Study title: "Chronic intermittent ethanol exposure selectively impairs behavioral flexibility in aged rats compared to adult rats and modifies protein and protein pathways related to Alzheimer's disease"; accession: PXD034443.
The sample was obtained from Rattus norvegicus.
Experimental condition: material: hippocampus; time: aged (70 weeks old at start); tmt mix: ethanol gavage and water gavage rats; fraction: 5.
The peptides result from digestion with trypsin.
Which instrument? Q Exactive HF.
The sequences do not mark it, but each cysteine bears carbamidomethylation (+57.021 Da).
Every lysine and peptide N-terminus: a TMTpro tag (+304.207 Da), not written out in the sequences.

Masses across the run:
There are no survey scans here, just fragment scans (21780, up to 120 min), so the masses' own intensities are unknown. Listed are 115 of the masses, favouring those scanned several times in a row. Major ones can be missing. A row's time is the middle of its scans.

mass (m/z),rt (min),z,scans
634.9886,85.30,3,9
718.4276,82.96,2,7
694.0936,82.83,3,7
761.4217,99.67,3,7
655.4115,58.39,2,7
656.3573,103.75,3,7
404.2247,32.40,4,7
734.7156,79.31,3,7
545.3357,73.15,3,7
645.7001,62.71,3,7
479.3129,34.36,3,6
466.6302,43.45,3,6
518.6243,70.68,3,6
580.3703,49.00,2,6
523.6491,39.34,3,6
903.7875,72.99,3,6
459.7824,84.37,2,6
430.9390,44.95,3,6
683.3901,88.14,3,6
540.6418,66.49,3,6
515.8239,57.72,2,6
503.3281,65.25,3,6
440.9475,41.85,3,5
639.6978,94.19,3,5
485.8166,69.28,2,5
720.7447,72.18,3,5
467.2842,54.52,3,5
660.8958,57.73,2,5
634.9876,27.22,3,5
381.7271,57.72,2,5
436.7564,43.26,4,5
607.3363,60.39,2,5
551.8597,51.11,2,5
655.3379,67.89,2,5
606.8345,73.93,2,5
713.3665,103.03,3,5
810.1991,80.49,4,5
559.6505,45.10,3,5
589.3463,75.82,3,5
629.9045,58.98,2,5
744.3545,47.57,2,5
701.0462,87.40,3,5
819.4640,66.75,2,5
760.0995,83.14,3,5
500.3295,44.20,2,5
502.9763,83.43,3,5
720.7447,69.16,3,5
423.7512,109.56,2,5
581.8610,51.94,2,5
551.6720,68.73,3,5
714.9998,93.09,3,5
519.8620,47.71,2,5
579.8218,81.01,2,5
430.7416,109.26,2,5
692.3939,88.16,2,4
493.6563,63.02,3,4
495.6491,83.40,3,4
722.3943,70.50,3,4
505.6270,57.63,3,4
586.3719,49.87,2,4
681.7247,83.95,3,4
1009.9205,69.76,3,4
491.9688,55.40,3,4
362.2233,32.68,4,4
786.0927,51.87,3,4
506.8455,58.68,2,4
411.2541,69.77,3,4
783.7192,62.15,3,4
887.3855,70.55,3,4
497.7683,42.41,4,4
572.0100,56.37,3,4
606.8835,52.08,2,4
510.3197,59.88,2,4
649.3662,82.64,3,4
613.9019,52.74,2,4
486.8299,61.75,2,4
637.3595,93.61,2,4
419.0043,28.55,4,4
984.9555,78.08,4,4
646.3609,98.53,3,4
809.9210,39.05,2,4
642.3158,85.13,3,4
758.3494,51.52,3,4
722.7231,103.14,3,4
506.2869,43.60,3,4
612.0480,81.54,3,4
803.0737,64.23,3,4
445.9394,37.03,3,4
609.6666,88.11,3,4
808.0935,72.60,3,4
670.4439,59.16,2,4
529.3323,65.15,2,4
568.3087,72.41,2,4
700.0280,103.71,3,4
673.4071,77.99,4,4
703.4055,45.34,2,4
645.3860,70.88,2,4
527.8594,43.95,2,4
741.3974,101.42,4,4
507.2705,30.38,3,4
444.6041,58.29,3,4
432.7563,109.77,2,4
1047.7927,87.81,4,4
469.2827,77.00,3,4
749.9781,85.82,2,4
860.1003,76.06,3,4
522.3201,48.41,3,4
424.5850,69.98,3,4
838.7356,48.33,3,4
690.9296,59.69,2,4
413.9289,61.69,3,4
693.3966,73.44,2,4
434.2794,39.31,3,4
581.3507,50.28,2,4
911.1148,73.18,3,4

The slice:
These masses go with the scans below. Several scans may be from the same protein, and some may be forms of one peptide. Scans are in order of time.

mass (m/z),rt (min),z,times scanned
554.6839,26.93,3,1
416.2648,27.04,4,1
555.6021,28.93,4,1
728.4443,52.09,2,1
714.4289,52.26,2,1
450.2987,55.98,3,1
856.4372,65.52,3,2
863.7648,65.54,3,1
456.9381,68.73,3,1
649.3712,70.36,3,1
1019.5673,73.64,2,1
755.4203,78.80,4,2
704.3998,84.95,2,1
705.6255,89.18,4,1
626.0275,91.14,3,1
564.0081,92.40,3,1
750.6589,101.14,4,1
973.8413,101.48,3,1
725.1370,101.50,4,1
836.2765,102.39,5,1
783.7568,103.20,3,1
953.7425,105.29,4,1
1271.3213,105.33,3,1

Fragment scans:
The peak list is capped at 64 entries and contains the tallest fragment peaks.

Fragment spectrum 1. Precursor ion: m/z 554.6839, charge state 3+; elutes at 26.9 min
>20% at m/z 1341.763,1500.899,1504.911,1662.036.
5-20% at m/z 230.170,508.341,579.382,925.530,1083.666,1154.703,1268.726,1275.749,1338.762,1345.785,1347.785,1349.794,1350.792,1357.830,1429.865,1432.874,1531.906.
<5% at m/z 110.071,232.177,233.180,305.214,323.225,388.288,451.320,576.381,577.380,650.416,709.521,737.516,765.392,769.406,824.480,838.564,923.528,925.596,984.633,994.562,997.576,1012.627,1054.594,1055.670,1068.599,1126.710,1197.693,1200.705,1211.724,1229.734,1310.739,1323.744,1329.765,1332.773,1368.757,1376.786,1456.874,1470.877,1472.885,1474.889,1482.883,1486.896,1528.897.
Best candidate: KTSSAAGK
Confidence: 0.90
Source protein: H1.3 linker histone, cluster member (H4f3, M0R7B4)
What each peak is: {"prec": 1662.036, "y(7)": 925.530, "y(3)": 579.382, "y(2)": 508.341, "b(5)": 1083.666, "b(6)": 1154.703, "y(6)": 824.480, "b(4)": 1012.627, "y(4)": 650.416, "b(1)": 737.516, "tag ion": 305.214, "b(7)": 1211.724, "y(1)": 451.320, "b(3)": 925.596, "a(5)": 1055.670, "b(2)": 838.564, "a(4)": 984.633, "a(6)": 1126.710, "a(1)": 709.521}

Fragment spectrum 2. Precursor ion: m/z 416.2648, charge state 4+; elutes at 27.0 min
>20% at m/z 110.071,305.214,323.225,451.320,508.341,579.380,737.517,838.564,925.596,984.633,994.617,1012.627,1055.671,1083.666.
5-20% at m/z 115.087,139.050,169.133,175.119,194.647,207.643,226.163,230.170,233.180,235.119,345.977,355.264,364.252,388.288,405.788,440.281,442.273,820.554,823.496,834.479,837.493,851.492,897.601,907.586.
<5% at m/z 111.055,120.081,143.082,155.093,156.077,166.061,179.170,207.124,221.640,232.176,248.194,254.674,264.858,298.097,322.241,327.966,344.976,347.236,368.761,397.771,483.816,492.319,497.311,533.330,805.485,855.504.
Same neutral mass as scan 1, in a different charge state and at about the same time. Shared peaks include scan 1's b(1), b(2), b(3), b(4), b(5), y(1), y(2) and y(3).
Best candidate: KTSSAAGK
Confidence: 0.99
Source protein: H1.3 linker histone, cluster member (H4f3, M0R7B4)
What each peak is: {"y(2)": 508.341, "b(4)": 1012.627, "tag ion": 305.214, "b(4)-H2O": 994.617, "y(1)": 451.320, "b(1)": 737.517, "a(5)": 1055.671, "b(3)": 925.596, "b(2)": 838.564, "a(4)": 984.633, "y(3)": 579.380, "b(5)": 1083.666, "b(3)-H2O": 907.586, "y(1)^2+": 226.163, "a(3)": 897.601, "b(2)-H2O": 820.554, "int AA-CO": 115.087, "y(2)^2+": 254.674, "int AA": 143.082, "b(5)-H2O^2+": 533.330}

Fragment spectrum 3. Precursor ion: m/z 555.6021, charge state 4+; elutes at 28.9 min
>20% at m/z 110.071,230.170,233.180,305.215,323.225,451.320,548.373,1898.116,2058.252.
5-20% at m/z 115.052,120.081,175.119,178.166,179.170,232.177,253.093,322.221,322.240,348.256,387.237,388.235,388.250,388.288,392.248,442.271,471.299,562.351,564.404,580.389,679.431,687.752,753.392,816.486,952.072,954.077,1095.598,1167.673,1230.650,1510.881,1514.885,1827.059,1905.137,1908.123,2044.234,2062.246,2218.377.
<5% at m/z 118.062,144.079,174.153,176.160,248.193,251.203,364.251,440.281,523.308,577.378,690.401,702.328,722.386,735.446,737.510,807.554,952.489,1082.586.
Best candidate: KASSGEAKPK
Confidence: 0.90
Source protein: H1.3 linker histone, cluster member (H4f3, M0R7B4)
What each peak is: {"y(2)": 548.373, "tag ion": 305.215, "y(1)": 451.320, "y(7)^3+": 442.271, "b(1)": 737.510}

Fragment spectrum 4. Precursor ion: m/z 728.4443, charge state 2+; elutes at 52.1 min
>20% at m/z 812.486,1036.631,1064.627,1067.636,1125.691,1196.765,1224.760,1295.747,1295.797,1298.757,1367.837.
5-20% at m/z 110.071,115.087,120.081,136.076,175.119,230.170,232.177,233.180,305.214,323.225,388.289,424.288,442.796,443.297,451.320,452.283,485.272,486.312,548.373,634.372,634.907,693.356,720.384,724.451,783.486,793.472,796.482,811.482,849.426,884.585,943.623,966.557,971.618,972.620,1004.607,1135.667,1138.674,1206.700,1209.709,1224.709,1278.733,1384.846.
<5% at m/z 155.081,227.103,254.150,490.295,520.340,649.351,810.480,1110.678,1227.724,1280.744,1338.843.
Best candidate: FKSPGVAAA
Confidence: 0.98
Source protein: Electrogenic aspartate/glutamate antiporter SLC25A12, mitochondrial (Slc25a12, F1LX07)
What each peak is: {"b(6)": 1224.760, "b(7)": 1295.797, "b(5)": 1125.691, "a(6)": 1196.765, "tag ion": 305.214, "b(1)": 452.283, "y(8)": 1004.607, "a(3)": 943.623, "y(6)": 485.272, "b(2)": 884.585, "b(3)": 971.618, "imm. F": 120.081, "a(1)": 424.288, "int PGV": 254.150}

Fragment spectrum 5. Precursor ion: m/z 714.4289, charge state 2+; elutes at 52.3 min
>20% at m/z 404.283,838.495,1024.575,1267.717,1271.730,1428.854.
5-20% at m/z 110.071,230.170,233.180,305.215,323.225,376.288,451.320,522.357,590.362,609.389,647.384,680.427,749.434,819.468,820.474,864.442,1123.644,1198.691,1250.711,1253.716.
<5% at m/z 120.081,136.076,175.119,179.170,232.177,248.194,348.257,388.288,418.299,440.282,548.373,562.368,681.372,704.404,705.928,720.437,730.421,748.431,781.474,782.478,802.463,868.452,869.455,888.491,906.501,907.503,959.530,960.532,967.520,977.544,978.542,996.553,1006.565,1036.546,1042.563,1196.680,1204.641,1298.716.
Best candidate: VWGTASAK
Confidence: 0.99
Source protein: 3'-phosphoadenosine 5'-phosphosulfate synthase 2 (Papss2, F7FL77)
What each peak is: {"b(1)": 404.283, "y(7)": 1024.575, "y(6)": 838.495, "y(1)": 451.320, "tag ion": 305.215, "a(1)": 376.288, "y(3)": 609.389, "b(2)": 590.362, "y(4)": 680.427, "y(2)": 522.357, "b(3)": 647.384, "b(5)": 819.468, "b(6) M+1": 907.503, "b(4)": 748.431, "b(6)": 906.501, "y(5)": 781.474, "y(7)-H2O": 1006.565, "a(4)": 720.437, "a(2)": 562.368, "b(6)-H2O": 888.491, "b(4)-H2O": 730.421, "b(7)": 977.544, "b(7)-H2O": 959.530}

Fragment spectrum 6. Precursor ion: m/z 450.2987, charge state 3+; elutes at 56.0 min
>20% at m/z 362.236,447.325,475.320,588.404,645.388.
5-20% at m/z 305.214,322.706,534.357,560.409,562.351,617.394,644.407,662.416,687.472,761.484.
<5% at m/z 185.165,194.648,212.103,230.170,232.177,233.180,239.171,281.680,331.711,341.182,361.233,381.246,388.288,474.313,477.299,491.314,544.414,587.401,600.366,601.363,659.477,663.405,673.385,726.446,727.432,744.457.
Best candidate: GILVQT[-18.0106]K
Confidence: 0.90
Source protein: H1.3 linker histone, cluster member (H4f3, M0R7B4)
What each peak is: {"b(2)": 475.320, "b(3)": 588.404, "y(3)-NH3": 645.388, "b(1)": 362.236, "a(2)": 447.325, "y(3)": 662.416, "a(3)": 560.409, "y(2)": 534.357, "y(3)-H2O^2+": 322.706, "tag ion": 305.214, "b(4)": 687.472, "y(3)-H2O": 644.407, "y(4)": 761.484, "y(4)-NH3": 744.457, "a(4)": 659.477, "int QT[-18.0106]": 212.103, "y(3)^2+": 331.711, "y(4)^2+": 381.246}

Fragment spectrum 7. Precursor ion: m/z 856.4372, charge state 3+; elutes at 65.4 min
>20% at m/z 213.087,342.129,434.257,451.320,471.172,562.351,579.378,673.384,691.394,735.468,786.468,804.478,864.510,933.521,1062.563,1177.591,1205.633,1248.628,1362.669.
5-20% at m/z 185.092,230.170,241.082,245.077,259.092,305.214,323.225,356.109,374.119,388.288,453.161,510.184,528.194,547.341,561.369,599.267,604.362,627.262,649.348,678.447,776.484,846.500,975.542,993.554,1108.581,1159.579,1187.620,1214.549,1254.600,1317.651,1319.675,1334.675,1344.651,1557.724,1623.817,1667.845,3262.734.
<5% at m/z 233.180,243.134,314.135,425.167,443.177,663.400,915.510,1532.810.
Best candidate: ELGSLEEDANPDEEGVQK
Confidence: 0.99
Source protein: Protein canopy homolog 3 (Cnpy3, G3V828)
What each peak is: {"y(2)": 579.378, "b(10)": 1362.669, "y(4)": 735.468, "b(5)": 804.478, "y(8)": 1205.633, "b(4)": 691.394, "y(1)": 451.320, "b(6)": 933.521, "b(8)": 1177.591, "b(9)": 1248.628, "y(2)-NH3": 562.351, "int PDE": 342.129, "b(7)": 1062.563, "int PD": 213.087, "y(5)": 864.510, "b(4)-H2O": 673.384, "b(5)-H2O": 786.468, "b(1)": 434.257, "int PDEE": 471.172, "b(2)": 547.341, "y(3)": 678.447, "b(3)": 604.362, "b(10)-H2O": 1344.651, "y(8)-H2O": 1187.620, "int PDEEG": 528.194, "y(6)": 993.554, "a(10)": 1334.675, "b(12)-NH3": 1557.724, "int EED-H2O": 356.109, "y(7)": 1108.581, "y(6)-H2O": 975.542, "a(5)": 776.484, "int EED": 374.119, "tag ion": 305.214, "int EE": 259.092, "y(2)-H2O": 561.369, "b(8)-H2O": 1159.579, "int ED": 245.077, "y(5)-H2O": 846.500, "int EE-H2O": 241.082, "int PD-CO": 185.092, "int PDEEGV": 627.262, "y(9)": 1319.675, "b(6)-H2O": 915.510, "a(4)": 663.400, "int LE": 243.134}

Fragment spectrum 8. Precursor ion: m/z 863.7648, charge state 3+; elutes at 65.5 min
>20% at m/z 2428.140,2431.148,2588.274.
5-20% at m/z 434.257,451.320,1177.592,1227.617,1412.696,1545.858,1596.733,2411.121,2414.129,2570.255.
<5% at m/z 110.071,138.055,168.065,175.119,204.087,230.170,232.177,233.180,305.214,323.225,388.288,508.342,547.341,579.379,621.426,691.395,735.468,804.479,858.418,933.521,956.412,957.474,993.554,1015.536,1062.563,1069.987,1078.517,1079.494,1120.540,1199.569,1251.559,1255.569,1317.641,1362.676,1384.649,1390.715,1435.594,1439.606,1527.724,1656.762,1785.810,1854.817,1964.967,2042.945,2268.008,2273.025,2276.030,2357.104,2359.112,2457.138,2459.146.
Compared with scan 7, this peptide measures about 21.98 Da heavier. Shared peaks include scan 7's b(5), b(6), b(7), b(8), b(10), y(1), y(2) and y(4). Shifted by that mass: that scan's y(6) to 1015.536, y(8) to 1227.617.
Best candidate: ELGSLEEDANPDEEGVQK and a sodium ion in place of a proton (+21.982 Da), position not fixed by the fragments
Confidence: 0.90
Source protein: Protein canopy homolog 3 (Cnpy3, G3V828)
What each peak is: {"y(10)": 1412.696, "y(1)": 451.320, "b(1)": 434.257, "y(8)": 1227.617, "b(8)": 1177.592, "tag ion": 305.214, "y(16)": 2042.945, "y(17)^2+": 1078.517, "b(14)": 1854.817, "y(4)": 735.468, "b(6)": 933.521, "y(12)": 1656.762, "y(11)": 1527.724, "b(2)": 547.341, "y(2)": 579.379, "b(7)": 1062.563, "b(4)": 691.395, "y(6)": 1015.536, "y(13)": 1785.810, "b(10)": 1362.676, "b(5)": 804.479}

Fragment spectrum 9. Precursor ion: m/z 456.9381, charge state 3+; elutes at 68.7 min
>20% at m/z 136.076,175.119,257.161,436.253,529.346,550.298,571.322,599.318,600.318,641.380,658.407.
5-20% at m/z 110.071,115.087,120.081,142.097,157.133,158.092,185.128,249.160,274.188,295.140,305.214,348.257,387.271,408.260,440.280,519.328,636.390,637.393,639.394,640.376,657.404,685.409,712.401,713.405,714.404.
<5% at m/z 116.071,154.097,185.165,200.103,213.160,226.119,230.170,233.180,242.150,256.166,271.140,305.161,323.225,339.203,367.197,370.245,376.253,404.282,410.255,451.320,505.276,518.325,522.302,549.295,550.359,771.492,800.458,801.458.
Best candidate: MYLQAAIVR
Confidence: 0.99
Source protein: Cullin 2 (Cul2, D4A0H4)
What each peak is: {"b(1)": 436.253, "y(5)": 529.346, "imm. Y": 136.076, "b(2)": 599.318, "y(1)": 175.119, "a(2)": 571.322, "y(2)-NH3": 257.161, "a(1)": 408.260, "tag ion": 305.214, "y(3)": 387.271, "y(2)": 274.188, "y(6)": 657.404, "y(6)-NH3": 640.376, "y(1)-NH3": 158.092, "b(3)": 712.401, "int AI-CO": 157.133, "int AI": 185.128, "int AAI": 256.166, "int QAA": 271.140, "y(3)-NH3": 370.245, "int LQ": 242.150, "int QA": 200.103, "int IV": 213.160, "int IV-CO": 185.165}

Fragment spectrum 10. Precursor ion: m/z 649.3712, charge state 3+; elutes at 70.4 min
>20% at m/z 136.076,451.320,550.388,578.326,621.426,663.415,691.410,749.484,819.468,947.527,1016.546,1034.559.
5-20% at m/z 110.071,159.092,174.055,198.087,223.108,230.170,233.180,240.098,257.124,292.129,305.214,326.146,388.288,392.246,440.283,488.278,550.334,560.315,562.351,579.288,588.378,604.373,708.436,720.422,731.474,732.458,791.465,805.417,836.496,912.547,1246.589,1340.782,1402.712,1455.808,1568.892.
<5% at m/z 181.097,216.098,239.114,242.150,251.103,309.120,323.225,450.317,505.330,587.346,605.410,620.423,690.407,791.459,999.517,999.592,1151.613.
Best candidate: SWLQQSYQAVK
Confidence: 0.99
Source protein: BSD domain containing 1 (Bsdc1, A0A8I6AS17)
What each peak is: {"b(3)": 691.410, "y(1)": 451.320, "b(4)": 819.468, "b(2)": 578.326, "y(2)": 550.388, "imm. Y": 136.076, "y(3)": 621.426, "b(6)-H2O": 1016.546, "b(5)": 947.527, "b(6)": 1034.559, "a(3)": 663.415, "y(4)": 749.484, "b(1)": 392.246, "y(4)-NH3": 732.458, "tag ion": 305.214, "int SY-CO": 223.108, "int QS-H2O": 198.087, "int YQ": 292.129, "y(4)-H2O": 731.474, "a(2)": 550.334, "y(5)": 912.547, "b(2)-H2O": 560.315, "imm. W": 159.092, "int QQ": 257.124, "int QS": 216.098, "int LQ": 242.150, "int SY": 251.103}

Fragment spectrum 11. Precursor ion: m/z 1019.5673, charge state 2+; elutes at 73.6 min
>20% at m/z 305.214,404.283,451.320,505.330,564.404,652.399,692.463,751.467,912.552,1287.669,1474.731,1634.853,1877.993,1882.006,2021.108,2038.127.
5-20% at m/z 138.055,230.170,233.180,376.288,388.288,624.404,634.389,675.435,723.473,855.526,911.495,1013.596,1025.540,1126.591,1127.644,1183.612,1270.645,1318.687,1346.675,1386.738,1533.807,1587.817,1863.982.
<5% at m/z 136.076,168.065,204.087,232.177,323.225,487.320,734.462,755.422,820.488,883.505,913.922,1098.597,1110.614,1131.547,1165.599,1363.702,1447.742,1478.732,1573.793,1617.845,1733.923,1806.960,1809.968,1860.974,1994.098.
Best candidate: VTFVCNTGYQLK
Confidence: 0.99
Source protein: Complement component receptor 1-like protein (Cr1l, Q63135)
What each peak is: {"prec": 2038.127, "y(1)": 451.320, "b(1)": 404.283, "b(4)": 751.467, "b(3)": 652.399, "y(8)": 1287.669, "y(2)": 564.404, "b(2)": 505.330, "y(5)": 912.552, "b(10)": 1474.731, "tag ion": 305.214, "y(3)": 692.463, "y(11)": 1634.853, "a(1)": 376.288, "b(9)": 1346.675, "y(6)": 1013.596, "b(6)": 1025.540, "b(11)": 1587.817, "y(9)": 1386.738, "b(8)": 1183.612, "y(7)": 1127.644, "y(4)": 855.526, "b(5)": 911.495, "a(3)": 624.404, "b(3)-H2O": 634.389, "y(10)": 1533.807, "a(4)": 723.473, "y(3)-NH3": 675.435, "b(7)": 1126.591, "a(9)": 1318.687, "y(8)-NH3": 1270.645, "a(5)": 883.505, "b(8)-H2O": 1165.599, "b(2)-H2O": 487.320, "a(7)": 1098.597, "y(7)-NH3": 1110.614, "imm. Y": 136.076}

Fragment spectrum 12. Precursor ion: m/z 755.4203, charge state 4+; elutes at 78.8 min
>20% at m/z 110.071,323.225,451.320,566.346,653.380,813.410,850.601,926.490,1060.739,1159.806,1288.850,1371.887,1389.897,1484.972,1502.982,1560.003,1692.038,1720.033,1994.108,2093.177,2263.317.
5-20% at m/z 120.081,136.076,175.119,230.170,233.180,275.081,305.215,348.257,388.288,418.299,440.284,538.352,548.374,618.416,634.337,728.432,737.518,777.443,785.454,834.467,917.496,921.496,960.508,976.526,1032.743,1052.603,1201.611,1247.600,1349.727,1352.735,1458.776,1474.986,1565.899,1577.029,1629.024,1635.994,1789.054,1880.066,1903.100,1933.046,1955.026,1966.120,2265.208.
Best candidate: KLPIVETLGCCNVICSDK
Confidence: 0.99
Source protein: Calcium-transporting ATPase type 2C member 1 (Atp2c1, Q64566) (or a close relative)
What each peak is: {"b(7)": 1389.897, "y(4)": 813.410, "b(6)": 1288.850, "b(9)": 1560.003, "b(7)-H2O": 1371.887, "y(1)": 451.320, "b(5)": 1159.806, "b(8)": 1502.982, "b(13)": 2093.177, "y(3)": 653.380, "b(4)": 1060.739, "y(5)": 926.490, "b(12)": 1994.108, "b(8)-H2O": 1484.972, "b(10)": 1720.033, "b(2)": 850.601, "y(2)": 566.346, "a(10)": 1692.038, "tag ion": 305.215, "b(11)": 1880.066, "int CN": 275.081, "a(4)": 1032.743, "b(1)": 737.518, "a(8)": 1474.986, "a(12)": 1966.120}

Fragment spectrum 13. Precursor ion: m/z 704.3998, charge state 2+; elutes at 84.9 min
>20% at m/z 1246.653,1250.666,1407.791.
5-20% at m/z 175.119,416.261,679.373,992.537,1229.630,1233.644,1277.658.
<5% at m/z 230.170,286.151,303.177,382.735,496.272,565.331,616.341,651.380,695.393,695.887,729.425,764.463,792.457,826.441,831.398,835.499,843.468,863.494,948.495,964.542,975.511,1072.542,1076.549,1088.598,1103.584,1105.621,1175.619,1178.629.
Best candidate: PYNLAELQR
Confidence: 0.99
Source protein: Electrogenic aspartate/glutamate antiporter SLC25A12, mitochondrial (Slc25a12, F1LX07)
What each peak is: {"prec": 1407.791, "y(1)": 175.119, "b(6)": 992.537, "b(3)": 679.373, "y(3)": 416.261, "b(4)": 792.457, "b(5)": 863.494, "a(5)": 835.499, "b(7)": 1105.621, "prec-NH3^2+": 695.887, "prec-H2O^2+": 695.393, "y(2)-NH3": 286.151, "a(4)": 764.463, "y(7)-NH3": 826.441, "b(2)": 565.331, "y(7)": 843.468, "y(6)": 729.425, "a(6)": 964.542, "a(3)": 651.380, "y(5)": 616.341, "y(2)": 303.177, "b(7)-NH3": 1088.598, "b(6)-NH3": 975.511}

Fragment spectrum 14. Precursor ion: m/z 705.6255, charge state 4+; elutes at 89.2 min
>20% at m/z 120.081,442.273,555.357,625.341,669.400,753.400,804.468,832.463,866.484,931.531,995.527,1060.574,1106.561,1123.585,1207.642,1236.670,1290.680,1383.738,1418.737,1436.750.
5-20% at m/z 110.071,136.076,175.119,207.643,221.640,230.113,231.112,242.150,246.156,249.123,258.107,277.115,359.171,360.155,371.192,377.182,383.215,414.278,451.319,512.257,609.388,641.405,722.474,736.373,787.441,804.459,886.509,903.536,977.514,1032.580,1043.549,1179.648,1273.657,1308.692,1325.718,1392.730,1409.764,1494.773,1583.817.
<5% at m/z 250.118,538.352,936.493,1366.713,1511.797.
Best candidate: HLNYVEFTQFLQELQLEHAR
Confidence: 0.99
Source protein: Electrogenic aspartate/glutamate antiporter SLC25A12, mitochondrial (Slc25a12, F1LX07)
What each peak is: {"b(3)": 669.400, "b(6)": 1060.574, "b(4)": 832.463, "b(8)-H2O": 1290.680, "imm. F": 120.081, "y(9)": 1123.585, "y(8)": 995.527, "y(7)": 866.484, "b(5)": 931.531, "y(6)": 753.400, "b(1)": 442.273, "b(7)": 1207.642, "y(10)": 1236.670, "y(5)": 625.341, "a(4)": 804.468, "b(9)": 1436.750, "y(11)": 1383.738, "y(9)-NH3": 1106.561, "b(2)": 555.357, "b(9)-H2O": 1418.737, "y(3)": 383.215, "b(10)": 1583.817, "y(4)": 512.257, "b(8)": 1308.692, "a(5)": 903.536, "imm. Y": 136.076, "int TQ": 230.113, "int NYV": 377.182, "a(3)": 641.405, "y(6)-NH3": 736.373, "y(1)": 175.119, "int QE": 258.107, "b(1)^2+": 221.640, "y(2)": 246.156, "a(7)": 1179.648, "b(6)-NH3": 1043.549, "int LQ": 242.150, "y(12)-NH3": 1494.773, "imm. H": 110.071, "int FT-H2O": 231.112, "a(1)": 414.278, "int LQE": 371.192, "int FT": 249.123, "a(6)": 1032.580, "y(11)-NH3": 1366.713, "y(12)": 1511.797}

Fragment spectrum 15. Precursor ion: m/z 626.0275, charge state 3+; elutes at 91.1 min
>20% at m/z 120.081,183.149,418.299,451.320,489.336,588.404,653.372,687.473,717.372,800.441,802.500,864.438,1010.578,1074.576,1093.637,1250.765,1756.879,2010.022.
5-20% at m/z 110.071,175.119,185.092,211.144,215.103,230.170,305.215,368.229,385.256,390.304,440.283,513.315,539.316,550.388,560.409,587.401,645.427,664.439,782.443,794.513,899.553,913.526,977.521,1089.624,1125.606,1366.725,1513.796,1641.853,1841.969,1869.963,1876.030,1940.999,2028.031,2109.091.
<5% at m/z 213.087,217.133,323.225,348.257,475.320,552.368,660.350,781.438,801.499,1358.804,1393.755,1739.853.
Best candidate: LAVVDPLFGM[+15.9949]QPIR
Confidence: 0.99
Source protein: Asparagine synthetase [glutamine-hydrolyzing] (Asns, P49088)
What each peak is: {"b(5)": 802.500, "b(3)": 588.404, "y(7)-CH4SO": 800.441, "b(2)": 489.336, "y(7)": 864.438, "y(9)-CH4SO": 1010.578, "y(6)": 717.372, "y(6)-CH4SO": 653.372, "imm. F": 120.081, "int PL-CO": 183.149, "b(1)": 418.299, "b(4)": 687.473, "y(9)": 1074.576, "y(8)-CH4SO": 913.526, "int PL": 211.144, "y(3)": 385.256, "y(8)": 977.521, "int VD": 215.103, "y(1)": 175.119, "tag ion": 305.215, "y(3)-NH3": 368.229, "y(10)-CH4SO": 1125.606, "a(3)": 560.409, "int DP-CO": 185.092, "b(6)": 899.553, "y(4)": 513.315, "a(1)": 390.304, "y(5)": 660.350, "int DP": 213.087}

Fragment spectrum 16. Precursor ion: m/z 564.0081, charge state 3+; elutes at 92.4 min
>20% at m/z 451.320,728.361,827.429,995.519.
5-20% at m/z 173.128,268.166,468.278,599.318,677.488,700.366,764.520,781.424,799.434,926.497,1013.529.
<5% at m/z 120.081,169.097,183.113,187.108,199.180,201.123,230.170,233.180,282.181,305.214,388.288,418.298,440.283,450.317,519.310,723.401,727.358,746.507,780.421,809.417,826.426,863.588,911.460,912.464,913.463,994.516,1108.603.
Best candidate: YMEVVSLLK
Confidence: 0.99
Source protein: Glycerol-3-phosphate dehydrogenase, mitochondrial (Gpd2, P35571)
What each peak is: {"b(3)": 728.361, "b(4)": 827.429, "y(1)": 451.320, "b(6)-H2O": 995.519, "y(4)": 764.520, "b(2)": 599.318, "b(1)": 468.278, "b(6)": 1013.529, "y(3)": 677.488, "b(5)": 926.497, "int SL-CO": 173.128, "a(4)": 799.434, "a(3)": 700.366, "tag ion": 305.214, "int VS-H2O": 169.097, "int SL": 201.123, "y(5)": 863.588, "int VS": 187.108, "a(1)": 440.283, "b(4)-H2O": 809.417, "b(7)-H2O": 1108.603, "y(4)-H2O": 746.507, "int SL-H2O": 183.113}

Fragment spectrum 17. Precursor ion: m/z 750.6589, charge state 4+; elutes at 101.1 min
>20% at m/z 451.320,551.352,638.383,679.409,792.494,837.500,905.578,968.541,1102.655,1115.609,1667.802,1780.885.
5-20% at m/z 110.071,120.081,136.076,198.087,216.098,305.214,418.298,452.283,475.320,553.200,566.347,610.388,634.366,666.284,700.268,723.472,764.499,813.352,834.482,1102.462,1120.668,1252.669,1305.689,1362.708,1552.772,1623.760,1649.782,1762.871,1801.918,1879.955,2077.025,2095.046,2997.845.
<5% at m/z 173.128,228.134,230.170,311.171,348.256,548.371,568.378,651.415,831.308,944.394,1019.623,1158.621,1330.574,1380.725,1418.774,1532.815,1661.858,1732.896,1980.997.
Best candidate: FVQLINTVLN[+0.9840]GDQHFMSALDK
Confidence: 0.98
Source protein: Cullin 2 (Cul2, D4A0H4)
What each peak is: {"b(4)": 792.494, "b(3)": 679.409, "y(13)": 1780.885, "b(5)": 905.578, "y(12)": 1667.802, "b(2)": 551.352, "b(7)-H2O": 1102.655, "y(6)": 968.541, "y(5)": 837.500, "y(1)": 451.320, "y(7)": 1115.609, "y(2)": 566.347, "y(11)": 1552.772, "b(7)": 1120.668, "y(8)": 1252.669, "b(1)": 452.283, "int NT-H2O": 198.087, "int NT": 216.098, "imm. F": 120.081, "y(13)-H2O": 1762.871, "y(16)": 2095.046, "y(16)-H2O": 2077.025, "imm. H": 110.071, "tag ion": 305.214, "a(4)": 764.499, "y(12)-H2O": 1649.782, "y(14)": 1879.955, "y(9)-H2O": 1362.708, "y(15)": 1980.997, "int VQ": 228.134, "y(9)": 1380.725, "b(6)": 1019.623, "a(3)": 651.415}

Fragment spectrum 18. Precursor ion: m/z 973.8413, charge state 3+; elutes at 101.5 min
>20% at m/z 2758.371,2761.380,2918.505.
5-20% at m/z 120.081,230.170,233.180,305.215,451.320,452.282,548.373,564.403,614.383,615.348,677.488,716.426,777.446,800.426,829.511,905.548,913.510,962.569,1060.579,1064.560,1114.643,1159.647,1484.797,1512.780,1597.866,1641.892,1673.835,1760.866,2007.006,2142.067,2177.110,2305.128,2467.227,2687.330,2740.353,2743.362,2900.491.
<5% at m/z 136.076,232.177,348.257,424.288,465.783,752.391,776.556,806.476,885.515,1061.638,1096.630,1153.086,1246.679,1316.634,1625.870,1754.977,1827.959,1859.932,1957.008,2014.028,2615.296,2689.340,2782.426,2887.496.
Best candidate: FYQGIFVSPFLTETGEYYK plus a sodium ion in place of a proton (+21.982 Da), site not determined
Confidence: 0.90
Source protein: Cullin 2 (Cul2, D4A0H4)
What each peak is: {"y(1)": 451.320, "y(11)": 1673.835, "y(12)": 1760.866, "b(1)": 452.282, "b(4)": 800.426, "b(5)": 913.510, "y(14)": 2007.006, "imm. F": 120.081, "b(2)": 615.348, "tag ion": 305.215, "b(6)": 1060.579, "y(16)": 2177.110, "y(3)": 777.446, "y(2)": 614.383, "b(7)": 1159.647, "y(6)": 1064.560, "imm. Y": 136.076, "y(13)": 1859.932, "b(8)": 1246.679, "y(8)": 1316.634, "a(1)": 424.288, "b(14)": 1957.008, "y(17)^2+": 1153.086, "a(5)": 885.515, "b(15)": 2014.028}

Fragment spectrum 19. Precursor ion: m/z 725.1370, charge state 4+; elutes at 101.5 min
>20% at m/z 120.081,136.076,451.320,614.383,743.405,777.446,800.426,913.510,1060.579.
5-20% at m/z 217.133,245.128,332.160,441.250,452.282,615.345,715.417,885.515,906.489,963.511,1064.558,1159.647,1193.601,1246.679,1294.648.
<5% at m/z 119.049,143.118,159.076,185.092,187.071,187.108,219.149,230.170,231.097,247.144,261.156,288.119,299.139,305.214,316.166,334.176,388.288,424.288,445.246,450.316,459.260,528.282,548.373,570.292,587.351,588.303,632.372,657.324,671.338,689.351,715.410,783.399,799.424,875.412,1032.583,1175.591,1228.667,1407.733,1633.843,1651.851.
Compared with scan 18, this peptide measures about 21.98 Da lighter. The peaks in common include that scan's b(5), b(6), b(7), b(8), y(1), y(2), y(3) and y(6). Moved by the same mass: scan 18's y(8) to 1294.648, y(11) to 1651.851.
Best candidate: FYQGIFVSPFLTETGEYYK
Confidence: 0.99
Source protein: Cullin 2 (Cul2, D4A0H4)
What each peak is: {"b(4)": 800.426, "b(5)": 913.510, "y(2)": 614.383, "imm. Y": 136.076, "y(1)": 451.320, "imm. F": 120.081, "b(6)": 1060.579, "y(3)": 777.446, "b(3)": 743.405, "b(2)": 615.345, "b(1)": 452.282, "b(8)": 1246.679, "b(7)": 1159.647, "y(5)": 963.511, "a(5)": 885.515, "int PF": 245.128, "y(6)": 1064.558, "y(8)": 1294.648, "int PF-CO": 217.133, "int SPF": 332.160, "y(7)": 1193.601, "y(4)": 906.489, "int FV-CO": 219.149, "b(8)-H2O": 1228.667, "tag ion": 305.214, "int SPFL": 445.246, "int PFLT": 459.260, "int ETG": 288.119, "int GE": 187.071, "int FVS": 334.176, "int SP": 185.092, "y(7)-H2O^2+": 588.303, "y(11)": 1651.851, "a(6)": 1032.583, "a(1)": 424.288, "b(4)-NH3": 783.399, "int FV": 247.144, "y(9)": 1407.733, "y(11)-H2O": 1633.843, "int TG": 159.076, "int TE": 231.097, "a(2)": 587.351, "y(7)-H2O": 1175.591, "int VS": 187.108, "int FVS-H2O": 316.166, "a(3)": 715.410, "int PFLTET": 689.351}

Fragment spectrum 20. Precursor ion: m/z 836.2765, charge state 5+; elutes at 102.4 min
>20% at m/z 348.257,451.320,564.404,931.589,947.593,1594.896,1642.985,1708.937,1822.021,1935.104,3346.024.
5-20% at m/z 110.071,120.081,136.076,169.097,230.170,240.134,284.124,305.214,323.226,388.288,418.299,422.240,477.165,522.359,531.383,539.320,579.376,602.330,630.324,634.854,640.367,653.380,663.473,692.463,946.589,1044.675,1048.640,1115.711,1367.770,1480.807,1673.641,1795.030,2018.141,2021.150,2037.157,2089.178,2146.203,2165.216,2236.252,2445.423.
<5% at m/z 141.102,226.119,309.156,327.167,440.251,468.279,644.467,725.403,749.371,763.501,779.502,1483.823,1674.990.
Best candidate: LLLADENGHVGGINLLTAGAMAGVPAASLVTPADVIK
Confidence: 0.60
Source protein: Electrogenic aspartate/glutamate antiporter SLC25A12, mitochondrial (Slc25a12, F1LX07), if the peptide is right
What each peak is: {"y(1)": 451.320, "y(2)": 564.404, "y(6)": 946.589, "tag ion": 305.214, "y(3)": 663.473, "b(17)-NH3": 2018.141, "b(18)-NH3": 2089.178, "b(1)": 418.299, "b(12)": 1480.807, "b(2)": 531.383, "imm. H": 110.071, "b(3)": 644.467}

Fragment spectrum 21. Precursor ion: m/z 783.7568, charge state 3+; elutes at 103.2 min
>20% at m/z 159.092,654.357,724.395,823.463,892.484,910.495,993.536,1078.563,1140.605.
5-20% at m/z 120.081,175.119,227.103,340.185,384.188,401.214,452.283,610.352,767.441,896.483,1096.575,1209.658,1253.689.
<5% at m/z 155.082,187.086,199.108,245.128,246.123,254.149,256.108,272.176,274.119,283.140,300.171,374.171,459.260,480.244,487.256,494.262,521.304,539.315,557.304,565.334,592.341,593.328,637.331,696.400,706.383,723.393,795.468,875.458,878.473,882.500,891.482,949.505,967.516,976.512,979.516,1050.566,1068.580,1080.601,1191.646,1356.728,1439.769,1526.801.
Best candidate: FSANVSWLFPELPGVPER
Confidence: 0.99
Source protein: Putative hydroxypyruvate isomerase (Hyi, F1LZJ4)
What each peak is: {"y(9)": 993.536, "b(6)-H2O": 892.484, "imm. W": 159.092, "b(6)": 910.495, "y(6)": 654.357, "b(4)": 724.395, "y(10)": 1140.605, "b(5)": 823.463, "b(7)-H2O": 1078.563, "y(7)": 767.441, "int PE": 227.103, "y(3)": 401.214, "y(11)": 1253.689, "b(3)": 610.352, "b(7)": 1096.575, "int PEL": 340.185, "b(8)": 1209.658, "y(8)": 896.483, "y(3)-NH3": 384.188, "y(1)": 175.119, "imm. F": 120.081, "b(1)": 452.283, "b(2)": 539.315, "a(7)": 1068.580, "int PE-CO": 199.108, "a(5)": 795.468, "int SW": 274.119, "int PELPGV": 593.328, "y(6)-NH3": 637.331, "y(12)": 1439.769, "b(3)-H2O": 592.341, "b(9)": 1356.728, "int FPE": 374.171, "y(5)": 557.304, "int WL-CO": 272.176, "b(8)-H2O": 1191.646, "y(13)": 1526.801, "a(4)": 696.400, "a(6)": 882.500, "int PGV": 254.149, "int SW-H2O": 256.108, "int SW-CO": 246.123, "y(8)-H2O": 878.473, "b(2)-H2O": 521.304, "b(4)-H2O": 706.383, "int PG": 155.082, "int WL": 300.171, "y(9)-NH3": 976.512, "int FP": 245.128, "int PGVPE": 480.244, "int LFPE": 487.256, "int PELPG": 494.262}

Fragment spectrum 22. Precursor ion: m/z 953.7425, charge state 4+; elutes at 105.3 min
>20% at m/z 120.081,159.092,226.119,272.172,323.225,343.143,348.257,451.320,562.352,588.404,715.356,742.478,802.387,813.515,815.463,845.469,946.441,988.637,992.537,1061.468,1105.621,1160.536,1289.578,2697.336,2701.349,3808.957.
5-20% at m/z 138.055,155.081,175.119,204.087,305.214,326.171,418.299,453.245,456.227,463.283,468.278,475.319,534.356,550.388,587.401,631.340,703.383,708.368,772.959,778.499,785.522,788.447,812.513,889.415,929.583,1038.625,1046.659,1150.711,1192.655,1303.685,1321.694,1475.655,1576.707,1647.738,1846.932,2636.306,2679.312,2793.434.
Best candidate: LGLPGAPGALNTPVPMNLFATWEVDGSSPSCVPR
Confidence: 0.99
Source protein: Phosphofurin acidic cluster sorting protein 2 (Pacs2, D3ZJG4)
What each peak is: {"b(6)": 813.515, "b(3)": 588.404, "y(9)": 946.441, "imm. F": 120.081, "y(6)": 715.356, "y(10)": 1061.468, "y(11)": 1160.536, "imm. W": 159.092, "int PGA": 226.119, "b(5)": 742.478, "y(7)": 802.387, "y(12)": 1289.578, "int PMN": 343.143, "y(2)": 272.172, "b(9)": 1038.625, "int PG": 155.081, "tag ion": 305.214, "y(13)": 1475.655, "y(14)": 1576.707, "y(1)": 175.119, "int PMNL": 456.227, "a(6)": 785.522, "int PGALN": 453.245, "b(1)": 418.299, "y(8)": 889.415, "b(2)": 475.319, "y(15)": 1647.738}

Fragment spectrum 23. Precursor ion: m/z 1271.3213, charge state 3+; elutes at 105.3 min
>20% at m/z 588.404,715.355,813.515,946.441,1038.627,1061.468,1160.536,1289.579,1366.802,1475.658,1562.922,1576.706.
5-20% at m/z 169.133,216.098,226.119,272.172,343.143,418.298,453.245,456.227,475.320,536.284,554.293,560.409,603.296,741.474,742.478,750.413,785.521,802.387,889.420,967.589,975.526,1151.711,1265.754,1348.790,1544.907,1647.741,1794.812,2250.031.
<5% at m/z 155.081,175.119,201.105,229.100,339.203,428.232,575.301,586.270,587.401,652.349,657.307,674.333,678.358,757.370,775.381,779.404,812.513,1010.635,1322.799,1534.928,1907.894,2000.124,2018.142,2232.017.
The same neutral mass as scan 22, in a different charge state and at about the same time. The peaks in common include that scan's y(8), y(9), y(10), y(11), y(12), y(13), y(14) and y(15).
Best candidate: LGLPGAPGALNTPVPMNLFATWEVDGSSPSCVPR
Confidence: 0.99
Source protein: Phosphofurin acidic cluster sorting protein 2 (Pacs2, D3ZJG4)
What each peak is: {"b(6)": 813.515, "b(3)": 588.404, "y(9)": 946.441, "y(6)": 715.355, "b(12)": 1366.802, "y(10)": 1061.468, "y(12)": 1289.579, "b(9)": 1038.627, "y(13)": 1475.658, "y(11)": 1160.536, "y(14)": 1576.706, "b(14)": 1562.922, "b(10)": 1151.711, "y(2)": 272.172, "y(7)": 802.387, "y(15)": 1647.741, "int PMN": 343.143, "b(5)": 742.478, "int PMNL": 456.227, "y(16)": 1794.812, "a(6)": 785.521, "b(11)": 1265.754, "y(20)": 2250.031, "int PGA": 226.119, "b(2)": 475.320, "b(1)": 418.298, "a(3)": 560.409, "b(12)-H2O": 1348.790, "int PGALN": 453.245, "int PGALNT": 554.293, "b(8)": 967.589, "b(14)-H2O": 1544.907, "y(8)": 889.420, "int PMNLF": 603.296, "int NT": 216.098, "int LPGA": 339.203, "int PMNLFA": 674.333, "int PG": 155.081, "int PVPMNL": 652.349, "b(18)": 2018.142, "int PM": 229.100, "a(14)": 1534.928, "b(18)-H2O": 2000.124, "y(17)": 1907.894, "y(1)": 175.119, "y(20)-H2O": 2232.017, "int PM-CO": 201.105, "a(9)": 1010.635}

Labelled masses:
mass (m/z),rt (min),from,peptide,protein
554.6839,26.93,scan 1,KTSSAAGK,H4f3
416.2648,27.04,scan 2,KTSSAAGK,H4f3
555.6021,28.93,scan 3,KASSGEAKPK,H4f3
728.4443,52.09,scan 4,FKSPGVAAA,Slc25a12
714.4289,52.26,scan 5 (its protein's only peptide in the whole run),VWGTASAK,Papss2 (rests on one peptide)
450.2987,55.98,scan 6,GILVQT[-18.0106]K,H4f3
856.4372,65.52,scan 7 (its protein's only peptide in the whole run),ELGSLEEDANPDEEGVQK,Cnpy3 (rests on one peptide)
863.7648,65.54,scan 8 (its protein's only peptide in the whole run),"ELGSLEEDANPDEEGVQK plus a sodium ion in place of a proton (+21.982 Da), site not determined",Cnpy3 (rests on one peptide)
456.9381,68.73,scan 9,MYLQAAIVR,Cul2
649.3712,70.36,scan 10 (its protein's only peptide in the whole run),SWLQQSYQAVK,Bsdc1 (rests on one peptide)
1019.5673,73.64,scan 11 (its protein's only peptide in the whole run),VTFVCNTGYQLK,Cr1l (rests on one peptide)
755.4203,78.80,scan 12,KLPIVETLGCCNVICSDK,Atp2c1 (or a close relative)
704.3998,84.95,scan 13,PYNLAELQR,Slc25a12
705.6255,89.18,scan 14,HLNYVEFTQFLQELQLEHAR,Slc25a12
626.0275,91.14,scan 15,LAVVDPLFGM[+15.9949]QPIR,Asns
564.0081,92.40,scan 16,YMEVVSLLK,Gpd2
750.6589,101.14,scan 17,FVQLINTVLN[+0.9840]GDQHFMSALDK,Cul2
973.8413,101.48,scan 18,"FYQGIFVSPFLTETGEYYK, carrying a sodium ion in place of a proton (+21.982 Da) at an undetermined site",Cul2
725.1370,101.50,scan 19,FYQGIFVSPFLTETGEYYK,Cul2
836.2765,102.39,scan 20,LLLADENGHVGGINLLTAGAMAGVPAASLVTPADVIK (uncertain),"Slc25a12, if the peptide is right"
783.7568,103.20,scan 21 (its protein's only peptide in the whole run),FSANVSWLFPELPGVPER,Hyi (rests on one peptide)
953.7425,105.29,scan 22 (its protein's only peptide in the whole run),LGLPGAPGALNTPVPMNLFATWEVDGSSPSCVPR,Pacs2 (rests on one peptide)
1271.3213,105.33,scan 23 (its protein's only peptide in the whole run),LGLPGAPGALNTPVPMNLFATWEVDGSSPSCVPR,Pacs2 (rests on one peptide)

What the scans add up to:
- Scans 1, 2, 3 and 6: 3 peptides of H1.3 linker histone, cluster member (H4f3, M0R7B4). These scans cover residues 26-33, 92-98 and 111-120 of its 220 residues.
- Scans 4, 13 and 14: 3 peptides of Electrogenic aspartate/glutamate antiporter SLC25A12, mitochondrial (Slc25a12, F1LX07). These scans cover residues 144-163, 300-308 and 659-667 of its 676 residues. Scan 20 may belong here too.
- Scans 9, 17, 18 and 19: 3 peptides of Cullin 2 (Cul2, D4A0H4). These scans cover residues 202-220, 350-370 and 678-686 of its 745 residues.